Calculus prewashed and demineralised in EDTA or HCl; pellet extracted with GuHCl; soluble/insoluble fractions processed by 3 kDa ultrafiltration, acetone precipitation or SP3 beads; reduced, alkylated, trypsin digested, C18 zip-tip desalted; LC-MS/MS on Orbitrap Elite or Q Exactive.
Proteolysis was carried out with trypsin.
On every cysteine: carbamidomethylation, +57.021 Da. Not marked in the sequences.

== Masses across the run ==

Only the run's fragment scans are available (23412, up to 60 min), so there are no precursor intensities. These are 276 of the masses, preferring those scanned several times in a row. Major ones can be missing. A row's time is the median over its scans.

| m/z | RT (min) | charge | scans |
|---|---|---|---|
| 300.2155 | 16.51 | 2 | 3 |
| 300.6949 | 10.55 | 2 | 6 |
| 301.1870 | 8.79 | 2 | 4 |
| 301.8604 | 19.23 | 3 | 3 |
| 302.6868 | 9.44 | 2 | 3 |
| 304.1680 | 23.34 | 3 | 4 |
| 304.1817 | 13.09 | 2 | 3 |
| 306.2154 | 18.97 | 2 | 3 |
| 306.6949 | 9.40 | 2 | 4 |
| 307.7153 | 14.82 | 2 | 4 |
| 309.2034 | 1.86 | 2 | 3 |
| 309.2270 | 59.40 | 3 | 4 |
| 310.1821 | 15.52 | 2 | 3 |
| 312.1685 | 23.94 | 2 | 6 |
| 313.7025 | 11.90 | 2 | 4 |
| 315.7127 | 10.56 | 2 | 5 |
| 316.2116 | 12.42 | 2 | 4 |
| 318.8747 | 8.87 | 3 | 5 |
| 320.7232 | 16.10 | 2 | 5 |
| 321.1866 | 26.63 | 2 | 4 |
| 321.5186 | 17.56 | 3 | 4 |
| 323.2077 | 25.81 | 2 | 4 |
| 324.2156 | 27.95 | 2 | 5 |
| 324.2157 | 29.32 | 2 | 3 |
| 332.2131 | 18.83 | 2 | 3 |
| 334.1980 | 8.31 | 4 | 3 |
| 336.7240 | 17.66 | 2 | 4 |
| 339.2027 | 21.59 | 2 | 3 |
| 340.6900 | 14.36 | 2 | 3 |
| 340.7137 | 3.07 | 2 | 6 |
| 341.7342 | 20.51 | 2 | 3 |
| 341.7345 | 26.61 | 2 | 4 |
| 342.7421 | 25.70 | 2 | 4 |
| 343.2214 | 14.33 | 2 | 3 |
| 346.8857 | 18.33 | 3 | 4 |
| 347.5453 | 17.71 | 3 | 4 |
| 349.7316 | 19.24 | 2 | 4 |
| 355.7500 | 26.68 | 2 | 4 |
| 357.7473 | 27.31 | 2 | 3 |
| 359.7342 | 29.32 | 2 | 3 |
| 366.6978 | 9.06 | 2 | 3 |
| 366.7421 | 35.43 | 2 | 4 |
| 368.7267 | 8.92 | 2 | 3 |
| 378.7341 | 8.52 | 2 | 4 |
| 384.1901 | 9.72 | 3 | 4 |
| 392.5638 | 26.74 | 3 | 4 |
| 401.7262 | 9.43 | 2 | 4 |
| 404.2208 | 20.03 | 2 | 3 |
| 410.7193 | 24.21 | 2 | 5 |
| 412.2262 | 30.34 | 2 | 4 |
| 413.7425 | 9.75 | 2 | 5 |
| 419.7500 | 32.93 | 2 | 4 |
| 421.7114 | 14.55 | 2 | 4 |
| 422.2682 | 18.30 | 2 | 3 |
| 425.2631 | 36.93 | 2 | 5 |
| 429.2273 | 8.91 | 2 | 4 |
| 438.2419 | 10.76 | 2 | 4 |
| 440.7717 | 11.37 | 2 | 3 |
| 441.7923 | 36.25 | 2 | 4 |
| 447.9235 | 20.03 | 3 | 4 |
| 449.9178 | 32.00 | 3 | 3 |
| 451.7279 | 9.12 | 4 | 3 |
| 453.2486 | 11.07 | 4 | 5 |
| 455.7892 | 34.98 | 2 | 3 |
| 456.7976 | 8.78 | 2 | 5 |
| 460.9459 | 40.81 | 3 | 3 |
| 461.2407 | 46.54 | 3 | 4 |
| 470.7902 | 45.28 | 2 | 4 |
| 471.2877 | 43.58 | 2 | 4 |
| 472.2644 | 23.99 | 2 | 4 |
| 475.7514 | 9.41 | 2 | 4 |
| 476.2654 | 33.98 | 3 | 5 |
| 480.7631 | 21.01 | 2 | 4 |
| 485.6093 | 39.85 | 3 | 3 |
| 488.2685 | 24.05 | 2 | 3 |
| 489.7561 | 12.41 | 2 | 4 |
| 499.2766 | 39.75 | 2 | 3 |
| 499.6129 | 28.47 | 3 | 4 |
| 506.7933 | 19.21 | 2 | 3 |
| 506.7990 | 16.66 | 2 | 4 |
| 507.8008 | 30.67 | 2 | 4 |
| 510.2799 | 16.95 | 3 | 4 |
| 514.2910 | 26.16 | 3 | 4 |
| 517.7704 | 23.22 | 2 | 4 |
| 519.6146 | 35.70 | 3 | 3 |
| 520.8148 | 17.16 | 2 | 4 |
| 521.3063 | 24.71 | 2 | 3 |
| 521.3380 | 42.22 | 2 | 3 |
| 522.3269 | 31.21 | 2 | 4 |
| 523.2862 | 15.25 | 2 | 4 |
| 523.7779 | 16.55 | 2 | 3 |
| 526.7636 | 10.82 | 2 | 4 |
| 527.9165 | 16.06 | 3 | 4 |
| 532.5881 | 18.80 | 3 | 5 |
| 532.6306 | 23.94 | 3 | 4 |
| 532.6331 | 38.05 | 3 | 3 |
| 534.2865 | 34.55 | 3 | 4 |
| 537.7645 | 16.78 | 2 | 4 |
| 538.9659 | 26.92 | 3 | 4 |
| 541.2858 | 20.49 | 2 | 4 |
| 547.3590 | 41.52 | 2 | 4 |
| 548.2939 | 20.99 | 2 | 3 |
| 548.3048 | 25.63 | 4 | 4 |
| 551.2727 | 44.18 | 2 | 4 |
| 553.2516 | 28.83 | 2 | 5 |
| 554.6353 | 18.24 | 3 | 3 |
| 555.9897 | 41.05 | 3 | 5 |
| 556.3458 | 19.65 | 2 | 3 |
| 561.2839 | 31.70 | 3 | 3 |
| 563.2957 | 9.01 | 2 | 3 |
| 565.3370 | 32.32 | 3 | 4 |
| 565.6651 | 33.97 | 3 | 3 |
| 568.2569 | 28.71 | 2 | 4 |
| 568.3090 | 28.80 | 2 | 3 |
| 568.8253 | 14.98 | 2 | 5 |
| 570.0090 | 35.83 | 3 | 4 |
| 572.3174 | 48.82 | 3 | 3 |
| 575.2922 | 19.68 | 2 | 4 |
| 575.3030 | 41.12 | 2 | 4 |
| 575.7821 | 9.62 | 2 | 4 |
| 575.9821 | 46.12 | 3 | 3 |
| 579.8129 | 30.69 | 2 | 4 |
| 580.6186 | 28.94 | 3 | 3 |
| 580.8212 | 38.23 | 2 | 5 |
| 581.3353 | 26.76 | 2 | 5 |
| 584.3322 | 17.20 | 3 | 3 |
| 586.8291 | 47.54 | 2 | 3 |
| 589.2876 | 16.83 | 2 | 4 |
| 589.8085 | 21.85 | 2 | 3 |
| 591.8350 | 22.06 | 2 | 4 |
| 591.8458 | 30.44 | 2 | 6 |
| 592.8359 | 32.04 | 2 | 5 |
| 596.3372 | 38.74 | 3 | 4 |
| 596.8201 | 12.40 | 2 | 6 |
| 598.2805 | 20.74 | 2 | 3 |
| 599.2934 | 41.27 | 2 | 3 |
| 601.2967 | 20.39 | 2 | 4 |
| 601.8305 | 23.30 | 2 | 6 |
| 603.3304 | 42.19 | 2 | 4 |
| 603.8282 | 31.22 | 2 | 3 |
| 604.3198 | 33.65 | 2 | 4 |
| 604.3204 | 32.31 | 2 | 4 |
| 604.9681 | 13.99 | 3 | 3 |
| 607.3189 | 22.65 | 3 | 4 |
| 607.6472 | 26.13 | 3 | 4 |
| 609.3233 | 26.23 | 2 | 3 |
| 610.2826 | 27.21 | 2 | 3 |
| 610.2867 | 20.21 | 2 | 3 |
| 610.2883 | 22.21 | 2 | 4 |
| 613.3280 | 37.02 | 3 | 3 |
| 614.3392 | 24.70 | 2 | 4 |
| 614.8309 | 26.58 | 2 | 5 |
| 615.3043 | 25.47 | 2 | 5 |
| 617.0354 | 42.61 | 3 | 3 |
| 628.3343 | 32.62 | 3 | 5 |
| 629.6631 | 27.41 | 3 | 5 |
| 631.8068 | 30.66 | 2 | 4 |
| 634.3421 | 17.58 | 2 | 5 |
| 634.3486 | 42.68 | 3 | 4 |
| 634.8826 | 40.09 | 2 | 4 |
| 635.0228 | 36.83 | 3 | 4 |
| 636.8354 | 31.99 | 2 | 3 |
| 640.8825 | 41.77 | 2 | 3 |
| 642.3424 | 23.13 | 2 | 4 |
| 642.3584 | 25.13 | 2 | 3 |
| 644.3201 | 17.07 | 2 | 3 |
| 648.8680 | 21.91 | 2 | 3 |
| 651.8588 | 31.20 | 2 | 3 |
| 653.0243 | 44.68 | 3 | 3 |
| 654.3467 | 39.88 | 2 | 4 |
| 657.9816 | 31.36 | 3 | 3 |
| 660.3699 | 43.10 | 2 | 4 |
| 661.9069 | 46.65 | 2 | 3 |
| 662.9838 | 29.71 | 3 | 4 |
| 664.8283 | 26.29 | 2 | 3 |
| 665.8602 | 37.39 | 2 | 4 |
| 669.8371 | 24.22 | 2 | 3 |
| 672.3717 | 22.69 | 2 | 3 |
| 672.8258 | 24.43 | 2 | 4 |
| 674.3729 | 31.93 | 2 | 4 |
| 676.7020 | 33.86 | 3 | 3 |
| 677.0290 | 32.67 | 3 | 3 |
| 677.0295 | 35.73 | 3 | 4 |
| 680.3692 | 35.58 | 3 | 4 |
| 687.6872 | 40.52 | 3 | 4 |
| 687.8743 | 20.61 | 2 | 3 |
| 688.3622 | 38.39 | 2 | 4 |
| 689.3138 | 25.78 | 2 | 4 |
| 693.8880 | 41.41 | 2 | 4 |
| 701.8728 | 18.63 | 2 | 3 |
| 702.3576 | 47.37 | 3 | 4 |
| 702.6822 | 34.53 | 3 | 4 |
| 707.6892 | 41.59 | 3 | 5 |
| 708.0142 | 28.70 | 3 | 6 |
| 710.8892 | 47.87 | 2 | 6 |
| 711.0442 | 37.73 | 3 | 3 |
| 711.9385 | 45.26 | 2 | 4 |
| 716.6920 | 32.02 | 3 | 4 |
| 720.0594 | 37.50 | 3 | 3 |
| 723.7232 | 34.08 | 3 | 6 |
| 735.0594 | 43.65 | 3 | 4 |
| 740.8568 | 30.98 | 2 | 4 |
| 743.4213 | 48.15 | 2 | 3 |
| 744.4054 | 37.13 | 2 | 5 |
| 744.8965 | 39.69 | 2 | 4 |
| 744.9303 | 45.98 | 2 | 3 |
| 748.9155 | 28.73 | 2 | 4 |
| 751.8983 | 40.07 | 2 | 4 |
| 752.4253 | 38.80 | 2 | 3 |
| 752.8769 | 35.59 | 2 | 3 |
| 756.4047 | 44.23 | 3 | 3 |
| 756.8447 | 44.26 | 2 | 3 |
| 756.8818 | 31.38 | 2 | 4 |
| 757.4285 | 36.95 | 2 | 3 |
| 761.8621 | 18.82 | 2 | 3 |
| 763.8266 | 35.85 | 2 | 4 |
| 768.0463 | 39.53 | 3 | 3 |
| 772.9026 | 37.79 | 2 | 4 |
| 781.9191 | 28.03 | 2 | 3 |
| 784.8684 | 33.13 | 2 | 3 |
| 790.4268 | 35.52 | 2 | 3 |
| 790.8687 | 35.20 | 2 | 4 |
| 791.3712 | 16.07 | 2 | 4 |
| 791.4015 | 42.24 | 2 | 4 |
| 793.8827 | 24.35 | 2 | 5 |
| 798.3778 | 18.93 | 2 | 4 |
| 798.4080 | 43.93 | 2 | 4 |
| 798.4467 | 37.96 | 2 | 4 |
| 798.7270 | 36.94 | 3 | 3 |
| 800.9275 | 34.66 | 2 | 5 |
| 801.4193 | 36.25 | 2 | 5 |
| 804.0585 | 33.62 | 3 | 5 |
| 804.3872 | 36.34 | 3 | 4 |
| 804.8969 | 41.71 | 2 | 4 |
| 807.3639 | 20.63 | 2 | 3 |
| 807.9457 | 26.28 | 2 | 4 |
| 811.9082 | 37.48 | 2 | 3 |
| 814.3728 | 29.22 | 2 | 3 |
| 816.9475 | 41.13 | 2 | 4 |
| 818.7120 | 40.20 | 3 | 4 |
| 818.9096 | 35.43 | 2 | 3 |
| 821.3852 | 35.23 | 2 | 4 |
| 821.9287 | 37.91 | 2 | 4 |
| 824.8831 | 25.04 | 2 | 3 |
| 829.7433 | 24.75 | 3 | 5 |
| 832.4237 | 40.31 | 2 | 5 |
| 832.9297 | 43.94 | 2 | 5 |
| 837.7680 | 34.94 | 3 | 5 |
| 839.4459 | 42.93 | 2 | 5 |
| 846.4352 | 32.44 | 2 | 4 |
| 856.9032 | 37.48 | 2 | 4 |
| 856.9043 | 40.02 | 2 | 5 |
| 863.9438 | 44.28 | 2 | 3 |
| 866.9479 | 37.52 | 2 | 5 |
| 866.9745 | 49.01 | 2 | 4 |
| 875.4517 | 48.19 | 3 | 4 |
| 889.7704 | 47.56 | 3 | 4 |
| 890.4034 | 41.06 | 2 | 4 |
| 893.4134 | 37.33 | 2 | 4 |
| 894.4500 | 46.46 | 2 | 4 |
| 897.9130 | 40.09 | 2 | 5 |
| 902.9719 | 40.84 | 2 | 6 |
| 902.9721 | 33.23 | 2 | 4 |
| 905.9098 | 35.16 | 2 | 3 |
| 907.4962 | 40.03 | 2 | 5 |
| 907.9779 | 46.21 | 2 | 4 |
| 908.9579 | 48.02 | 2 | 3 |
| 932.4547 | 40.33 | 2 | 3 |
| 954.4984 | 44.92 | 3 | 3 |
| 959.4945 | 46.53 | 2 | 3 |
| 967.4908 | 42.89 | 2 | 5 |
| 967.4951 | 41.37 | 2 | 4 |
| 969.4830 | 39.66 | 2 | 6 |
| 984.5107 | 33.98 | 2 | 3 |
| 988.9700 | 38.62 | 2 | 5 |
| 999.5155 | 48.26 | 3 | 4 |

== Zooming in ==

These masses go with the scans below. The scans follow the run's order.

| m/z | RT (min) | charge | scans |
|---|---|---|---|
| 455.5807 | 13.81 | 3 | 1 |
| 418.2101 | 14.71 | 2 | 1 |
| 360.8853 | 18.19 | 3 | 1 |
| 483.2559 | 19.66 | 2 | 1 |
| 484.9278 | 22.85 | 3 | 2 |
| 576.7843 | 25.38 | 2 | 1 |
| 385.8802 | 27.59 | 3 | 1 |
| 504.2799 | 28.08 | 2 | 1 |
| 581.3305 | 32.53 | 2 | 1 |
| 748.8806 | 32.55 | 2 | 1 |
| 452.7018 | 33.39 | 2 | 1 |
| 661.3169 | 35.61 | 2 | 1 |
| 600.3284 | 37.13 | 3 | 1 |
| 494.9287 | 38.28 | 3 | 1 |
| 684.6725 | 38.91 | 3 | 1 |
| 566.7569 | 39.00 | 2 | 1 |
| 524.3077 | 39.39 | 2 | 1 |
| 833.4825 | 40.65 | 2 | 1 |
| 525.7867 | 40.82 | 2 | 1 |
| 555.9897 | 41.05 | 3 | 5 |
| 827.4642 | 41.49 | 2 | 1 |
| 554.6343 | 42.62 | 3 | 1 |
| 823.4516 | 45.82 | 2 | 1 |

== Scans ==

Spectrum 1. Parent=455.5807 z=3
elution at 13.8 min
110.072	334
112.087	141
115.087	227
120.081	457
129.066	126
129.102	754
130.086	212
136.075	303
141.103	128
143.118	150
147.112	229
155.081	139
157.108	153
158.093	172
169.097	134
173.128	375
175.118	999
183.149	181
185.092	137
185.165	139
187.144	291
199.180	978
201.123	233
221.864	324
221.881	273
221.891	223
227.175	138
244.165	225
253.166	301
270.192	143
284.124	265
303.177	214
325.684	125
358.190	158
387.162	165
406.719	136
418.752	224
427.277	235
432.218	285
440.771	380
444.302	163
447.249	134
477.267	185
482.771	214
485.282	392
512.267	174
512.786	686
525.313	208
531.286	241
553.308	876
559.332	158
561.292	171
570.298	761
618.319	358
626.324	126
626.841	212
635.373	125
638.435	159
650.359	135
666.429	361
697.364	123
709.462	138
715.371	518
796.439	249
Peptide: IRPGEPPSVEAGR 99%
Ions assigned:
imm(R-NH3) 112.087
y1-H2O 157.108
y1-NH3 158.093
y1 175.118
b2-NH3 253.166
b2 270.192
int. PGE 284.124
y3 303.177
b6^2 325.684
y7^2 358.190
y8^2 406.719
y4 432.218
a5 525.313
y5 531.286
b5 553.308
y6 618.319
y12^2 626.324
b6 650.359
y7-H2O 697.364
y7 715.371

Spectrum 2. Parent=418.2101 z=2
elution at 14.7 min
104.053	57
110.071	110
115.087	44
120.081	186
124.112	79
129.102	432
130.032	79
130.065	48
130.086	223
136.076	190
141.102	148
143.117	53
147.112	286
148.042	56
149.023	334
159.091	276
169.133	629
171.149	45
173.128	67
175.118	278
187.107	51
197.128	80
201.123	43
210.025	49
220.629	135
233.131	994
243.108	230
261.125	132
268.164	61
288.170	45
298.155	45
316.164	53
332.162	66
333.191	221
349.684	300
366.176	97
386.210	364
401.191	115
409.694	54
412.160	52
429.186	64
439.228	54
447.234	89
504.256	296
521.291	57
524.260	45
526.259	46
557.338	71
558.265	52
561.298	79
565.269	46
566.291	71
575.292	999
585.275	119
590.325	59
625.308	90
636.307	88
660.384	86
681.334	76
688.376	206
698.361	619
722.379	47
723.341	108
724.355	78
Peptide: M(+15.99)IAGNWK 99%
Ions assigned:
imm(M) 104.053
y1-H2O 129.102
y1-NH3 130.086
y1 147.112
imm(W) 159.091
b2-CH4SO 197.128
a2 233.131
int. AGN 243.108
b2 261.125
b3-CH4SO 268.164
y2-NH3 316.164
b3 332.162
y2 333.191
parent-CH4SO^2 386.210
parent-NH3^2 409.694
int. AGNW 429.186
b5-CH4SO 439.228
y3 447.234
y4 504.256
y5-NH3 558.265
y5 575.292
b6-CH4SO 625.308
y6 688.376

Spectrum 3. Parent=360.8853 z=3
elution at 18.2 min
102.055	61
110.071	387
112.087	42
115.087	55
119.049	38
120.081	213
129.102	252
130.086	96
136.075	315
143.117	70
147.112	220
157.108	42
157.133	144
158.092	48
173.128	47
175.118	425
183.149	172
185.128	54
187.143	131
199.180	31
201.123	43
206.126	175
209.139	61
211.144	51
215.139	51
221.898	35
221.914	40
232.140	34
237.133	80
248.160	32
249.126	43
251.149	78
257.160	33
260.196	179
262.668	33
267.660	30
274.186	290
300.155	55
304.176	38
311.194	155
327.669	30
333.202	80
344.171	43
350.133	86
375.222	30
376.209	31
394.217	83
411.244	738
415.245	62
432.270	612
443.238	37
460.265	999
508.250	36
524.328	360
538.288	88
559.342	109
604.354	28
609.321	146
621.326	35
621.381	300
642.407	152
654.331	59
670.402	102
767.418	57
Peptide: RFGVPLHVR 99%
Ions assigned:
imm(H) 110.071
imm(R-NH3) 112.087
imm(F) 120.081
y1-H2O 157.108
y1-NH3 158.092
y1 175.118
int. PL-CO 183.149
y3^2 206.126
int. HV-CO 209.139
int. PL 211.144
int. HV 237.133
int. LH 251.149
y2-NH3 257.160
y4^2 262.668
y2 274.186
b2 304.176
y5^2 311.194
a3 333.202
b3-NH3 344.171
y3-NH3 394.217
y3 411.244
a4 432.270
b4-NH3 443.238
b4 460.265
y4 524.328
y5-NH3 604.354
y5 621.381
a6 642.407
b6 670.402

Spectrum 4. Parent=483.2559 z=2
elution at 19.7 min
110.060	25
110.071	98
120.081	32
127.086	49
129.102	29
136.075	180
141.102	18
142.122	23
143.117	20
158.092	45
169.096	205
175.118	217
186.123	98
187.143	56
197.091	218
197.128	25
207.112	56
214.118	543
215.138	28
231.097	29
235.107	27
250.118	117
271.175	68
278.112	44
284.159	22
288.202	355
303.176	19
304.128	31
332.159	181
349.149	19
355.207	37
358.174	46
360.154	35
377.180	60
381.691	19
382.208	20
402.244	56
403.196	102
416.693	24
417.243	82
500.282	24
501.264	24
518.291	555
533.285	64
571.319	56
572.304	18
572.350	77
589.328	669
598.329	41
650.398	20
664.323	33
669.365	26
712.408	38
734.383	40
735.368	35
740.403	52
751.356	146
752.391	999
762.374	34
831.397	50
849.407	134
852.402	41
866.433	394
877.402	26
Peptide: VNYATELR 99%
Ions assigned:
imm(Y) 136.075
y1-NH3 158.092
y1 175.118
a2 186.123
b2-NH3 197.091
int. YA-CO 207.112
b2 214.118
int. TE 231.097
int. YA 235.107
int. NY-CO 250.118
y2-NH3 271.175
int. NY 278.112
y2 288.202
int. NYA 349.149
b3-NH3 360.154
b3 377.180
y3 417.243
y4-H2O 500.282
y4-NH3 501.264
y4 518.291
y5-H2O 571.319
y5-NH3 572.304
y5 589.328
y6-H2O 734.383
y6-NH3 735.368
y6 752.391
y7-NH3 849.407
y7 866.433

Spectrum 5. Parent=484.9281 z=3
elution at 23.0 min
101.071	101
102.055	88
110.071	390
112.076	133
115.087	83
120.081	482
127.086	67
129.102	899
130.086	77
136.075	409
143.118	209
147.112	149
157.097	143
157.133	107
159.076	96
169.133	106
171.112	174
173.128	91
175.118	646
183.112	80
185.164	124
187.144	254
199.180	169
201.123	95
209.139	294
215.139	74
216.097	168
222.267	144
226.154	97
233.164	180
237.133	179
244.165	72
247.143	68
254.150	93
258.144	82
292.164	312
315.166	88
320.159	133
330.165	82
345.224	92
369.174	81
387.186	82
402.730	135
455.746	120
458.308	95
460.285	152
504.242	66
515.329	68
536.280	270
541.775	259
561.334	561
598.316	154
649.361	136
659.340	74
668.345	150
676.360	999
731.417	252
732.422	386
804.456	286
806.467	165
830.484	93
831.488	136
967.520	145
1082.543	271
Peptide: VGTIDYKDTATLR 99%
Ions assigned:
a2 129.102
imm(Y) 136.075
b2 157.097
int. GT 159.076
y1 175.118
int. TI-CO 187.144
int. TI 215.139
b3 258.144
int. YK 292.164
int. TID 330.165
int. GTID 387.186
y7^2 402.730
y4 460.285
y9^2 541.775
y5 561.334
y10^2 598.316
y6-NH3 659.340
y12-H2O^2 668.345
y6 676.360
y7 804.456
y8 967.520
y9 1082.543

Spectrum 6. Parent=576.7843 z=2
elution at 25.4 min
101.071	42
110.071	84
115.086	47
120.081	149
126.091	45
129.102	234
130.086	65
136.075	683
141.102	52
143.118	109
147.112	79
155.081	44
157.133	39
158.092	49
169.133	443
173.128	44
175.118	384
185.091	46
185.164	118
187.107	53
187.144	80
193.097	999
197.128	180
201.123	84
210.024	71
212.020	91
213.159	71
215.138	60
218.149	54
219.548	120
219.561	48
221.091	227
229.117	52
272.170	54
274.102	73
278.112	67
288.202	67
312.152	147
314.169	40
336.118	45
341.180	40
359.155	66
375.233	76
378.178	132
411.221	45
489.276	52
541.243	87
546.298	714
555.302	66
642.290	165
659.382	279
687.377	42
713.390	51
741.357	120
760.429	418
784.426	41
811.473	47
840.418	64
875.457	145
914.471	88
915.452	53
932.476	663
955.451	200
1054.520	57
Peptide: GYGDTLGNSLR 99%
Ions assigned:
imm(Y) 136.075
y1-NH3 158.092
int. SL-CO 173.128
y1 175.118
int. TL-CO 187.144
a2 193.097
int. TL-H2O 197.128
int. SL 201.123
int. TL 215.138
b2 221.091
int. GDT 274.102
b3 278.112
y2 288.202
int. YGD 336.118
y3 375.233
y4 489.276
y5 546.298
y6 659.382
y7 760.429
y8 875.457
y9-H2O 914.471
y9-NH3 915.452
y9 932.476

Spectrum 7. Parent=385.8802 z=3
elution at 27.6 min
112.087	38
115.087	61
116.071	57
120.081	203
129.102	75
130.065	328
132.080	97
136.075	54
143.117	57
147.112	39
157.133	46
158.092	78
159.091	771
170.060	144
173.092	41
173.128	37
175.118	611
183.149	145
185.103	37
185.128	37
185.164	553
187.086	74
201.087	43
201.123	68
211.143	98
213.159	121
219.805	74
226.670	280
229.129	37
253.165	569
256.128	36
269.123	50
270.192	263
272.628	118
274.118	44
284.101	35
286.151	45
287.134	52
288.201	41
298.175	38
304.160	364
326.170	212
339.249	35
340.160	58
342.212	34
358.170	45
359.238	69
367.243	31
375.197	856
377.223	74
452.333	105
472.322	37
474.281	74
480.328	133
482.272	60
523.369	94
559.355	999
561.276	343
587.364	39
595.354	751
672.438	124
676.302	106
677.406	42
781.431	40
Peptide: LRPLDWAER 99%
Ions assigned:
imm(R-NH3) 112.087
y1-NH3 158.092
imm(W) 159.091
int. AE-CO 173.092
y1 175.118
int. PL-CO 183.149
int. AE 201.087
int. PL 211.143
b2-NH3 253.165
b2 270.192
y4-NH3^2 272.628
y2-H2O 286.151
y2-NH3 287.134
y2 304.160
int. PLD 326.170
a3 339.249
y3-NH3 358.170
b3 367.243
y3 375.197
a4 452.333
b4 480.328
int. RPLD 482.272
y4 561.276
b5 595.354
y5 676.302
b6 781.431

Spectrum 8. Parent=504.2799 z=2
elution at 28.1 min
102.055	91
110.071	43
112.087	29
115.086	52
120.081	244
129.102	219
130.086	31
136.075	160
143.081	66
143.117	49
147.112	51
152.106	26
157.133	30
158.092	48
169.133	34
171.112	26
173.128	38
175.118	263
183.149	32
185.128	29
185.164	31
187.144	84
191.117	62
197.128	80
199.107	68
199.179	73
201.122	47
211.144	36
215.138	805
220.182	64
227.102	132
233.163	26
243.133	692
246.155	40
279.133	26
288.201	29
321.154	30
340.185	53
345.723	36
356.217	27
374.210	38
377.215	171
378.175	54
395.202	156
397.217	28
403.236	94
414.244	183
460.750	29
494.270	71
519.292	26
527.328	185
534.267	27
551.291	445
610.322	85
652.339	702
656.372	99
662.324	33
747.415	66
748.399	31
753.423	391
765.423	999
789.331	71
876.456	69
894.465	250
Peptide: LELTGVGYR 99%
Ions assigned:
imm(E) 102.055
imm(R-NH3) 112.087
imm(Y) 136.075
y1-NH3 158.092
y1 175.118
a2 215.138
b2 243.133
y2-NH3 321.154
b3 356.217
y7-H2O^2 374.210
y3-NH3 378.175
y3 395.202
y4 494.270
y5-NH3 534.267
y5 551.291
y6 652.339
y7-H2O 747.415
y7-NH3 748.399
y7 765.423
y8-H2O 876.456
y8 894.465

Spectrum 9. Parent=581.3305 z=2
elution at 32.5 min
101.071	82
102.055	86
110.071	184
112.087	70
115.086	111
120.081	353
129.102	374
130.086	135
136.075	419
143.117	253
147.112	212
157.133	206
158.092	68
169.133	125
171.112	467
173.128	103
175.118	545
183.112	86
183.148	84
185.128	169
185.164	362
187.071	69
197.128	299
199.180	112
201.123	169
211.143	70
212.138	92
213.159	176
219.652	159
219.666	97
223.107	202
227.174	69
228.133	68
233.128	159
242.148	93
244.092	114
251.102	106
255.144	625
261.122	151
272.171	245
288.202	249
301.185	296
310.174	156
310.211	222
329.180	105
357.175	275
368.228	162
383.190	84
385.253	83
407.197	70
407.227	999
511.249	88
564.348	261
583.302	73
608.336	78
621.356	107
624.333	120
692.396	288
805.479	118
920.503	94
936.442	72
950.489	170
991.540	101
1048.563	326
Peptide: IGADIATIPYK 99%
Ions assigned:
y1-H2O 129.102
y1-NH3 130.086
imm(Y) 136.075
a2 143.117
y1 147.112
b2 171.112
b3 242.148
int. GAD 244.092
y2 310.174
a4 329.180
b4 357.175
y3 407.227
y5 621.356
b7-H2O 624.333
y6 692.396
y7 805.479
y8 920.503
y9 991.540
y10 1048.563

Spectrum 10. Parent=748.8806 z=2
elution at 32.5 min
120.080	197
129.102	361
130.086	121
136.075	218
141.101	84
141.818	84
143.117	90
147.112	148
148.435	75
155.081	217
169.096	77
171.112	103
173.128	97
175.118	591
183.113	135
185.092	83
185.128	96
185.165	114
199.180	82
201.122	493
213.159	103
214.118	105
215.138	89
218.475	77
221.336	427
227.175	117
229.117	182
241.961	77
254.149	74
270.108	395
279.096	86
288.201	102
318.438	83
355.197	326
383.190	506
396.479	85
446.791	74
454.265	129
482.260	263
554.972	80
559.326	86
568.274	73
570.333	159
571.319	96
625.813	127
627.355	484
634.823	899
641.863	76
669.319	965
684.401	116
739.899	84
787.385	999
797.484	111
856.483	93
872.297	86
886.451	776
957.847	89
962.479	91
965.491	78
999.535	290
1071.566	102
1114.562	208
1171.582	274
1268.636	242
Peptide: EVPGDLVCGPGQLR 99%
Ions assigned:
int. PG 155.081
y1 175.118
int. LV-CO 185.165
a2 201.122
int. LV 213.159
b2 229.117
int. VPG 254.149
int. PGD 270.108
y2 288.201
a4 355.197
b4 383.190
int. PGDLV 482.260
y5 570.333
y12-H2O^2 625.813
y6 627.355
y12^2 634.823
y7 787.385
y8 886.451
y9 999.535
y10 1114.562
y11 1171.582
y12 1268.636

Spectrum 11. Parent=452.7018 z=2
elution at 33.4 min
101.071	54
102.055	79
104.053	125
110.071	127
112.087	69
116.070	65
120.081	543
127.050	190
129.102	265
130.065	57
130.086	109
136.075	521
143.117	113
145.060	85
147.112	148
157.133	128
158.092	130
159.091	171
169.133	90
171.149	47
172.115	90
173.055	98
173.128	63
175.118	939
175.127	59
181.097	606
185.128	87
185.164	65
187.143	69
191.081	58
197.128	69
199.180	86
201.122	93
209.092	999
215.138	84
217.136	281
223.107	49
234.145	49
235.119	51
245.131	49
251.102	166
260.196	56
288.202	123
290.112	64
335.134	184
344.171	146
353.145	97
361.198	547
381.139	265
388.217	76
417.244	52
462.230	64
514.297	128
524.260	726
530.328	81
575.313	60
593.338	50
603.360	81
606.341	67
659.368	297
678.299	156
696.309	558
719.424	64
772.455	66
Peptide: (-17.03)-QPGDYWR 95%
Ions assigned:
imm(Q) 101.071
imm(R-NH3) 112.087
imm(Y) 136.075
int. GD-CO 145.060
y1-NH3 158.092
imm(W) 159.091
int. GD 173.055
y1 175.118
a2 181.097
b2-H2O 191.081
b2 209.092
y2-NH3 344.171
a4 353.145
y2 361.198
b4 381.139
y3 524.260
y5-H2O 678.299
y5 696.309

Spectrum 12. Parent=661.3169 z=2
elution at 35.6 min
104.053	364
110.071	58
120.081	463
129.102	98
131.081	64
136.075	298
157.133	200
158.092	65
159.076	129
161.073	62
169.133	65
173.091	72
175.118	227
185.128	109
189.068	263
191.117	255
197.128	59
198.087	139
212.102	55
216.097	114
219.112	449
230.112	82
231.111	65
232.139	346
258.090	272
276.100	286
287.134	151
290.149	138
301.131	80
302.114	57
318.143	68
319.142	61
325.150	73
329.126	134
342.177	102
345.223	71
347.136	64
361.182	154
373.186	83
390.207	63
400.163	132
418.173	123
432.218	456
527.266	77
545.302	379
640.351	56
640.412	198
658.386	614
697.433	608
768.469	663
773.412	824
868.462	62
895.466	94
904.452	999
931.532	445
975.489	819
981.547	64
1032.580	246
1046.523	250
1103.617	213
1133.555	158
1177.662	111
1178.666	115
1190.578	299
Peptide: M(+15.99)GAAAMDLIAEGR 99%
Ions assigned:
imm(M) 104.053
int. IA-CO 157.133
y1-NH3 158.092
y1 175.118
int. IA 185.128
b3-CH4SO 212.102
y2 232.139
b3-H2O 258.090
b3 276.100
a4 319.142
b4-H2O 329.126
b4 347.136
y3 361.182
b5-H2O 400.163
b5 418.173
y4 432.218
y5 545.302
y6 658.386
y7 773.412
y8 904.452
y9 975.489
y10 1046.523

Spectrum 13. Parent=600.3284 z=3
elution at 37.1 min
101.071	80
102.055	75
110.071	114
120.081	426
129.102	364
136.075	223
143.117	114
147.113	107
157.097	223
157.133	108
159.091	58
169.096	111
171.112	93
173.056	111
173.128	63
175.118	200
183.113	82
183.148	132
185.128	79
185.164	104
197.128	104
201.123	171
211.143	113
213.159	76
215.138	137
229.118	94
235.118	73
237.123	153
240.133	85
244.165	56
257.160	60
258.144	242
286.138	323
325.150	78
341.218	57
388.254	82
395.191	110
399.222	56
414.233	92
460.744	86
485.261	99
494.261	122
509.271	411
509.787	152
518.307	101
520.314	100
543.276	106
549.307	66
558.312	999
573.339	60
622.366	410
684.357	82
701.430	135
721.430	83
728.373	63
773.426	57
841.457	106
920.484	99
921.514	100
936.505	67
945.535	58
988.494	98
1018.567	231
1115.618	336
Peptide: GDLGVEIPPAEVPHIQK 99%
Ions assigned:
imm(Q) 101.071
imm(E) 102.055
imm(H) 110.071
y1-H2O 129.102
y1 147.113
b2 173.056
y2-H2O 257.160
a3 258.144
b3 286.138
b4-H2O 325.150
y3 388.254
int. PPAE 395.191
int. LGVE 399.222
int. PPAEV 494.261
y9^2 509.787
y10-H2O^2 549.307
y10^2 558.312
y5 622.366
b7 684.357
y6 721.430
y8 921.514
y9 1018.567
y10 1115.618

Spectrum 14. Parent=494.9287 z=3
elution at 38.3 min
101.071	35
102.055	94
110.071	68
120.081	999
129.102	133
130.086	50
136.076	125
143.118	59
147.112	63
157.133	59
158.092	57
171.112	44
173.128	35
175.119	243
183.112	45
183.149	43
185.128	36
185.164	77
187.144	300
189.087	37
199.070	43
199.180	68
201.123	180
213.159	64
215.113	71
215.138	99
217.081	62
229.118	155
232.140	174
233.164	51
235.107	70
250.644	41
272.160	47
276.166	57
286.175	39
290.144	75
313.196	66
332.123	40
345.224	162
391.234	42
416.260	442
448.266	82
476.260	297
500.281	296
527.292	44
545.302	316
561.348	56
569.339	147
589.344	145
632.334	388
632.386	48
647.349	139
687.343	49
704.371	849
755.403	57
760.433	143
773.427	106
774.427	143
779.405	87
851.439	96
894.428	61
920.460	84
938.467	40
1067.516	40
Peptide: RGVYLDFSEAIGR 99%
Ions assigned:
imm(E) 102.055
imm(F) 120.081
imm(Y) 136.076
int. IG-CO 143.118
int. AI-CO 157.133
y1-NH3 158.092
int. IG 171.112
y1 175.119
int. AI 185.128
int. SE-CO 189.087
int. SE-H2O 199.070
int. LD-CO 201.123
y2-NH3 215.113
int. SE 217.081
int. LD 229.118
y2 232.140
int. FS 235.107
b3 313.196
y3 345.224
y4 416.260
a4 448.266
b4 476.260
y5-H2O 527.292
y5 545.302
a5 561.348
b5 589.344
y6 632.334
b6-NH3 687.343
b6 704.371
y7 779.405
b7 851.439
y8 894.428
b8-H2O 920.460
b8 938.467
b9 1067.516

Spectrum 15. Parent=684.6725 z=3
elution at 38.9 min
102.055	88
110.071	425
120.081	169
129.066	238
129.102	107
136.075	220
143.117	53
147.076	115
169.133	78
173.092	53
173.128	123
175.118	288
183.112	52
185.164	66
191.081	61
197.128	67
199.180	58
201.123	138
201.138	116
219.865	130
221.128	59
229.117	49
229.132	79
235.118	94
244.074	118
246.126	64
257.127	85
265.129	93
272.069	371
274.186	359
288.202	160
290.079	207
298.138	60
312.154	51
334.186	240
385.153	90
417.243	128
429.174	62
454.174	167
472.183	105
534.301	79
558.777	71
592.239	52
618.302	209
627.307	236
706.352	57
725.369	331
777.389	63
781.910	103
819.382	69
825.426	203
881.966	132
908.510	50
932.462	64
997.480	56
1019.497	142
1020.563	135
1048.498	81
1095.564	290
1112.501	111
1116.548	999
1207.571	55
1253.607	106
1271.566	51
Peptide: ECLSLPVHPSLSEADLER 99%
Ions assigned:
a1 102.055
imm(H) 110.071
int. PV-CO 169.133
int. LS-CO 173.128
y1 175.118
int. LS-H2O 183.112
int. PV 197.128
int. LS 201.123
int. DL 229.117
int. HP 235.118
b2-H2O 272.069
b2 290.079
int. PVH 334.186
b3-H2O 385.153
y3 417.243
b4-H2O 472.183
y10^2 558.777
y11-H2O^2 618.302
y11^2 627.307
y14^2 781.910
y7 819.382
y15^2 825.426
y16^2 881.966
y8 932.462
y9 1019.497
y10 1116.548
y11 1253.607

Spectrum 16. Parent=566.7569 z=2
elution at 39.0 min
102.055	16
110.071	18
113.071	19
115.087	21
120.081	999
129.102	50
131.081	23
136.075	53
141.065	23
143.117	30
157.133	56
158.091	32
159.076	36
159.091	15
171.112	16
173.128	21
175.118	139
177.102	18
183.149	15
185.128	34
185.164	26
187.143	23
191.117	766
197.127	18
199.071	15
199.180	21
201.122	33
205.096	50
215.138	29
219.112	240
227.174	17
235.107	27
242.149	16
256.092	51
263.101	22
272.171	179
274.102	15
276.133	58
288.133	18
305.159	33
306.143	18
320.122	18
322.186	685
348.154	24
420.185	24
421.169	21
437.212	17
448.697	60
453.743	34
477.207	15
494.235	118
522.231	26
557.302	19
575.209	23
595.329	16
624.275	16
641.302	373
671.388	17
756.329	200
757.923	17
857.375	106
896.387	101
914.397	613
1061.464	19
Peptide: AFGTDFGDFR 99%
Ions assigned:
imm(F) 120.081
int. GT-CO 131.081
int. GT-H2O 141.065
y1-NH3 158.091
int. GT 159.076
y1 175.118
int. FG-CO 177.102
a2 191.117
int. FG 205.096
b2 219.112
int. DF-CO 235.107
int. GTD-H2O 256.092
int. DF 263.101
int. GTD 274.102
b3 276.133
int. FGT-H2O 288.133
y2-NH3 305.159
int. FGT 306.143
int. DFG 320.122
y2 322.186
y3-NH3 420.185
int. FGTD 421.169
y3 437.212
y8-H2O^2 448.697
y4-NH3 477.207
y4 494.235
y9-H2O^2 522.231
y5-NH3 624.275
y5 641.302
y6 756.329
y7 857.375
y8-H2O 896.387
y8 914.397
y9 1061.464

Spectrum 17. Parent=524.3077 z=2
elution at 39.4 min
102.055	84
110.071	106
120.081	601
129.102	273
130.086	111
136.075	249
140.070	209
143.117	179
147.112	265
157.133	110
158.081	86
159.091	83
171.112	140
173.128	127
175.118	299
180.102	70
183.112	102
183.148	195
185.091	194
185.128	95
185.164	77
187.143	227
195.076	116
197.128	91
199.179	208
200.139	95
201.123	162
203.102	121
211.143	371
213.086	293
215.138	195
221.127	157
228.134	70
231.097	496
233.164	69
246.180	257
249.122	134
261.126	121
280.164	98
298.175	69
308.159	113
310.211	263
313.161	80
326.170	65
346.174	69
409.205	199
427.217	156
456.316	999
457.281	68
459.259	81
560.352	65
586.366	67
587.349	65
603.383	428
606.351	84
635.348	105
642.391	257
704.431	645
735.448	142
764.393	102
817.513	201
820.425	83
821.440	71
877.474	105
Peptide: ETITFPLVK 98%
Ions assigned:
a1 102.055
imm(F) 120.081
y1-H2O 129.102
y1-NH3 130.086
y1 147.112
int. PL-CO 183.148
int. TI-CO 187.143
int. TI-H2O 197.128
a2 203.102
int. PL 211.143
b2-H2O 213.086
int. TI 215.138
int. TF-CO 221.127
b2 231.097
y2 246.180
int. TF 249.122
int. PLV 310.211
b3-H2O 326.170
int. TFP 346.174
b4-H2O 427.217
y4 456.316
int. FPLV 457.281
int. ITFP 459.259
y5 603.383
y6 704.431
y7 817.513

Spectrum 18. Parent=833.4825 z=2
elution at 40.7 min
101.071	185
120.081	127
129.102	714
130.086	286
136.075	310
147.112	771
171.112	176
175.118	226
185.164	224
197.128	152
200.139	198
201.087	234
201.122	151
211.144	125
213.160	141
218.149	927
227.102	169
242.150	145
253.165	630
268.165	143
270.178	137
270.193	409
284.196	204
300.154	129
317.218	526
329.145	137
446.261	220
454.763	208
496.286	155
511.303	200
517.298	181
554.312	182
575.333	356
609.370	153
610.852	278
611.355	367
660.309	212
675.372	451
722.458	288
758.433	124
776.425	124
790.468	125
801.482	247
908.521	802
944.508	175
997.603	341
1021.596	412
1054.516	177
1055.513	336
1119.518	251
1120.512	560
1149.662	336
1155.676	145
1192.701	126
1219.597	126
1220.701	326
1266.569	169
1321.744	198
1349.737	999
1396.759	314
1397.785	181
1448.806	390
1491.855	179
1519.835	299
Peptide: no reliable match

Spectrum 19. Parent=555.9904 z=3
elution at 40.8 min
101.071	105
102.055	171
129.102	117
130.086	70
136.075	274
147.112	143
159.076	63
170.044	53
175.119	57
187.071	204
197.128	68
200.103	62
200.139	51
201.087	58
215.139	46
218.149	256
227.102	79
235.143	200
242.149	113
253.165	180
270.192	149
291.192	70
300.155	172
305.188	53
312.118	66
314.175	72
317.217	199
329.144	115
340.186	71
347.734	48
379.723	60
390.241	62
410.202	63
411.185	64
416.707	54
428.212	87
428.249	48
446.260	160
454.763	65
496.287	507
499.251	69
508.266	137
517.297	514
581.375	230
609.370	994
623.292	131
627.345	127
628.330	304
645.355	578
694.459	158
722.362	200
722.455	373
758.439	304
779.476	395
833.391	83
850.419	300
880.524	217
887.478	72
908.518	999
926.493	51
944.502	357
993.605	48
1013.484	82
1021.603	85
Peptide: no confident match

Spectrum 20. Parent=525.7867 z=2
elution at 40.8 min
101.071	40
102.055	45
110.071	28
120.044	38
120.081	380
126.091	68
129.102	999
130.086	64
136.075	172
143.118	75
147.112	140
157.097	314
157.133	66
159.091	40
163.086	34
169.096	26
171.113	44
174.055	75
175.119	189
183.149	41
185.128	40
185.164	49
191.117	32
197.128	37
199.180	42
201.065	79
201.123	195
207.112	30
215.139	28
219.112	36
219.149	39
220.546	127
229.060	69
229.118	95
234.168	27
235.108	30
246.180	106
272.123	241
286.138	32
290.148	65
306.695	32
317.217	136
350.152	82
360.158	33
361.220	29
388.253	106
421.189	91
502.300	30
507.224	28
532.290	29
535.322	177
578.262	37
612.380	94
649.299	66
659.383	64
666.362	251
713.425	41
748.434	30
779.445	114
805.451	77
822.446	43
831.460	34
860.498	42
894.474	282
Peptide: GVDLMFAAVK 99%
Ions assigned:
imm(F) 120.081
a2 129.102
y1-NH3 130.086
int. AV-CO 143.118
y1 147.112
b2 157.097
int. AV 171.113
int. FA-CO 191.117
int. DL-CO 201.123
int. FA 219.112
int. DL 229.118
y2 246.180
b3 272.123
int. FAA 290.148
y3 317.217
int. MFA 350.152
int. DLM 360.158
y4 388.253
int. MFAA 421.189
int. DLMF 507.224
y5 535.322
y6 666.362
y7 779.445
y8 894.474

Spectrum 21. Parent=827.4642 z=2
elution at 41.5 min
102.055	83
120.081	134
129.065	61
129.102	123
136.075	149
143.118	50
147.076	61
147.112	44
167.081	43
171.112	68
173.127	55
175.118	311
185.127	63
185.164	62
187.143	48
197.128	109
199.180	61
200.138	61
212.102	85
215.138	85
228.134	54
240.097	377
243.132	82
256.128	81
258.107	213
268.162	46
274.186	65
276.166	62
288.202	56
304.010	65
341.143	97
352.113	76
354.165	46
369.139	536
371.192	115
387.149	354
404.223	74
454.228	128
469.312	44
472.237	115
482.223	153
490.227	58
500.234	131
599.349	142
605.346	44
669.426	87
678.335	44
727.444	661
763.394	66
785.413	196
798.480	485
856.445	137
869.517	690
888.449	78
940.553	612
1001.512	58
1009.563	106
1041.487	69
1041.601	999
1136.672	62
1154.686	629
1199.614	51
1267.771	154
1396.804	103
Peptide: no confident match

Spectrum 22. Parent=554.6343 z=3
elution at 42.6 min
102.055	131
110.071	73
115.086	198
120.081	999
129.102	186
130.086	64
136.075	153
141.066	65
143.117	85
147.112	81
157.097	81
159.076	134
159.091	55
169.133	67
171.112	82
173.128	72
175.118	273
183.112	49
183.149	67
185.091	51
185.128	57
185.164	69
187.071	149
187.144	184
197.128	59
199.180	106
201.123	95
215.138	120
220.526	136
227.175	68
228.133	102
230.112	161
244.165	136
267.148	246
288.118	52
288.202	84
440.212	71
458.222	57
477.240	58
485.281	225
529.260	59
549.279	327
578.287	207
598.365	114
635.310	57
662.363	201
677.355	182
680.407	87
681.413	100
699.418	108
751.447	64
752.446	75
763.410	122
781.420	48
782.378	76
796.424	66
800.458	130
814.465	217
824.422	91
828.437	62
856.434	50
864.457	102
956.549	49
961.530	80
Peptide: GETQILGVTTLNM(+15.99)LR 99%
Ions assigned:
imm(E) 102.055
a2 159.076
y1 175.118
b2 187.071
b3 288.118
y2 288.202
y4-CH4SO 485.281
b5 529.260
y4 549.279
y5-CH4SO 598.365
y5 662.363
y6 763.410
y7-CH4SO 800.458
y7 864.457
y9-CH4SO 956.549

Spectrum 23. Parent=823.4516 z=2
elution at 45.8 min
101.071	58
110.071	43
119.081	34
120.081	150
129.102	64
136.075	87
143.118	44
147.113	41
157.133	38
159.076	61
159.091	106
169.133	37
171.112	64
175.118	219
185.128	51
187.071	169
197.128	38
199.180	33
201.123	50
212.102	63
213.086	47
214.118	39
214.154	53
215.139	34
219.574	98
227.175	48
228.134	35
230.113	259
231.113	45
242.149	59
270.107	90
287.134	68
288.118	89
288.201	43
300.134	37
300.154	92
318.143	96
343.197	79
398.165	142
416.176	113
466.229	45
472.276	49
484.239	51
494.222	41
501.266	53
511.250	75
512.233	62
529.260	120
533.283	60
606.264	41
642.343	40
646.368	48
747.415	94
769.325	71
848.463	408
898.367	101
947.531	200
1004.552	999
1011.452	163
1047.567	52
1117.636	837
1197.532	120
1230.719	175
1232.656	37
Against scan 22, the neutral mass is about 15.99 Da lighter. The peaks in common include scan 22's b2, b3, b5, y1 and y2. Moved by the same mass: that scan's y4 to 533.283, y5 to 646.368, y6 to 747.415, y7 to 848.463.
Peptide: GETQILGVTTLNMLR 99%
Ions assigned:
imm(Q) 101.071
int. LG-CO 143.118
a2 159.076
int. LG 171.112
y1 175.118
b2 187.071
int. TL-H2O 197.128
int. IL-CO 199.180
int. VT 201.123
int. TQ-H2O 212.102
int. QI-CO 214.154
int. TL 215.139
int. IL 227.175
int. LN 228.134
int. TQ 230.113
int. QI 242.149
b3-H2O 270.107
b3 288.118
y2 288.201
int. TQI 343.197
b4-H2O 398.165
b4 416.176
a5 501.266
b5-H2O 511.250
b5-NH3 512.233
b5 529.260
y4 533.283
b6 642.343
y5 646.368
y6 747.415
y7 848.463
y8 947.531
y9 1004.552
y10 1117.636
y11 1230.719

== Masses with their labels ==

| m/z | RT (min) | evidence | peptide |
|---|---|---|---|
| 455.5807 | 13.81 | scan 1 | IRPGEPPSVEAGR |
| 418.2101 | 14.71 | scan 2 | M(+15.99)IAGNWK |
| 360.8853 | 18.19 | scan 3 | RFGVPLHVR |
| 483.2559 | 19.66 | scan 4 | VNYATELR |
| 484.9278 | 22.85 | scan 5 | VGTIDYKDTATLR |
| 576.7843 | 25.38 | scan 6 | GYGDTLGNSLR |
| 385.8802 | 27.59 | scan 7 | LRPLDWAER |
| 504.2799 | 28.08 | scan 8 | LELTGVGYR |
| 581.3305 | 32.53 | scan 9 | IGADIATIPYK |
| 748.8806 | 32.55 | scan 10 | EVPGDLVCGPGQLR |
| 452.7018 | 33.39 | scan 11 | (-17.03)-QPGDYWR |
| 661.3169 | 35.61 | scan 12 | M(+15.99)GAAAMDLIAEGR |
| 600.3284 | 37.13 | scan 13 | GDLGVEIPPAEVPHIQK |
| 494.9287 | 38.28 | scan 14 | RGVYLDFSEAIGR |
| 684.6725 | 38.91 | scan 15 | ECLSLPVHPSLSEADLER |
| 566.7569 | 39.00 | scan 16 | AFGTDFGDFR |
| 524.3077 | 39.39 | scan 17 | ETITFPLVK |
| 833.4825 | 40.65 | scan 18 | unknown |
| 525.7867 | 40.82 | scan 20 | GVDLMFAAVK |
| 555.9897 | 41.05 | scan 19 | unknown |
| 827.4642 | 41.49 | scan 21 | unknown |
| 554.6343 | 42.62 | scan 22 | GETQILGVTTLNM(+15.99)LR |
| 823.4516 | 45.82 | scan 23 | GETQILGVTTLNMLR |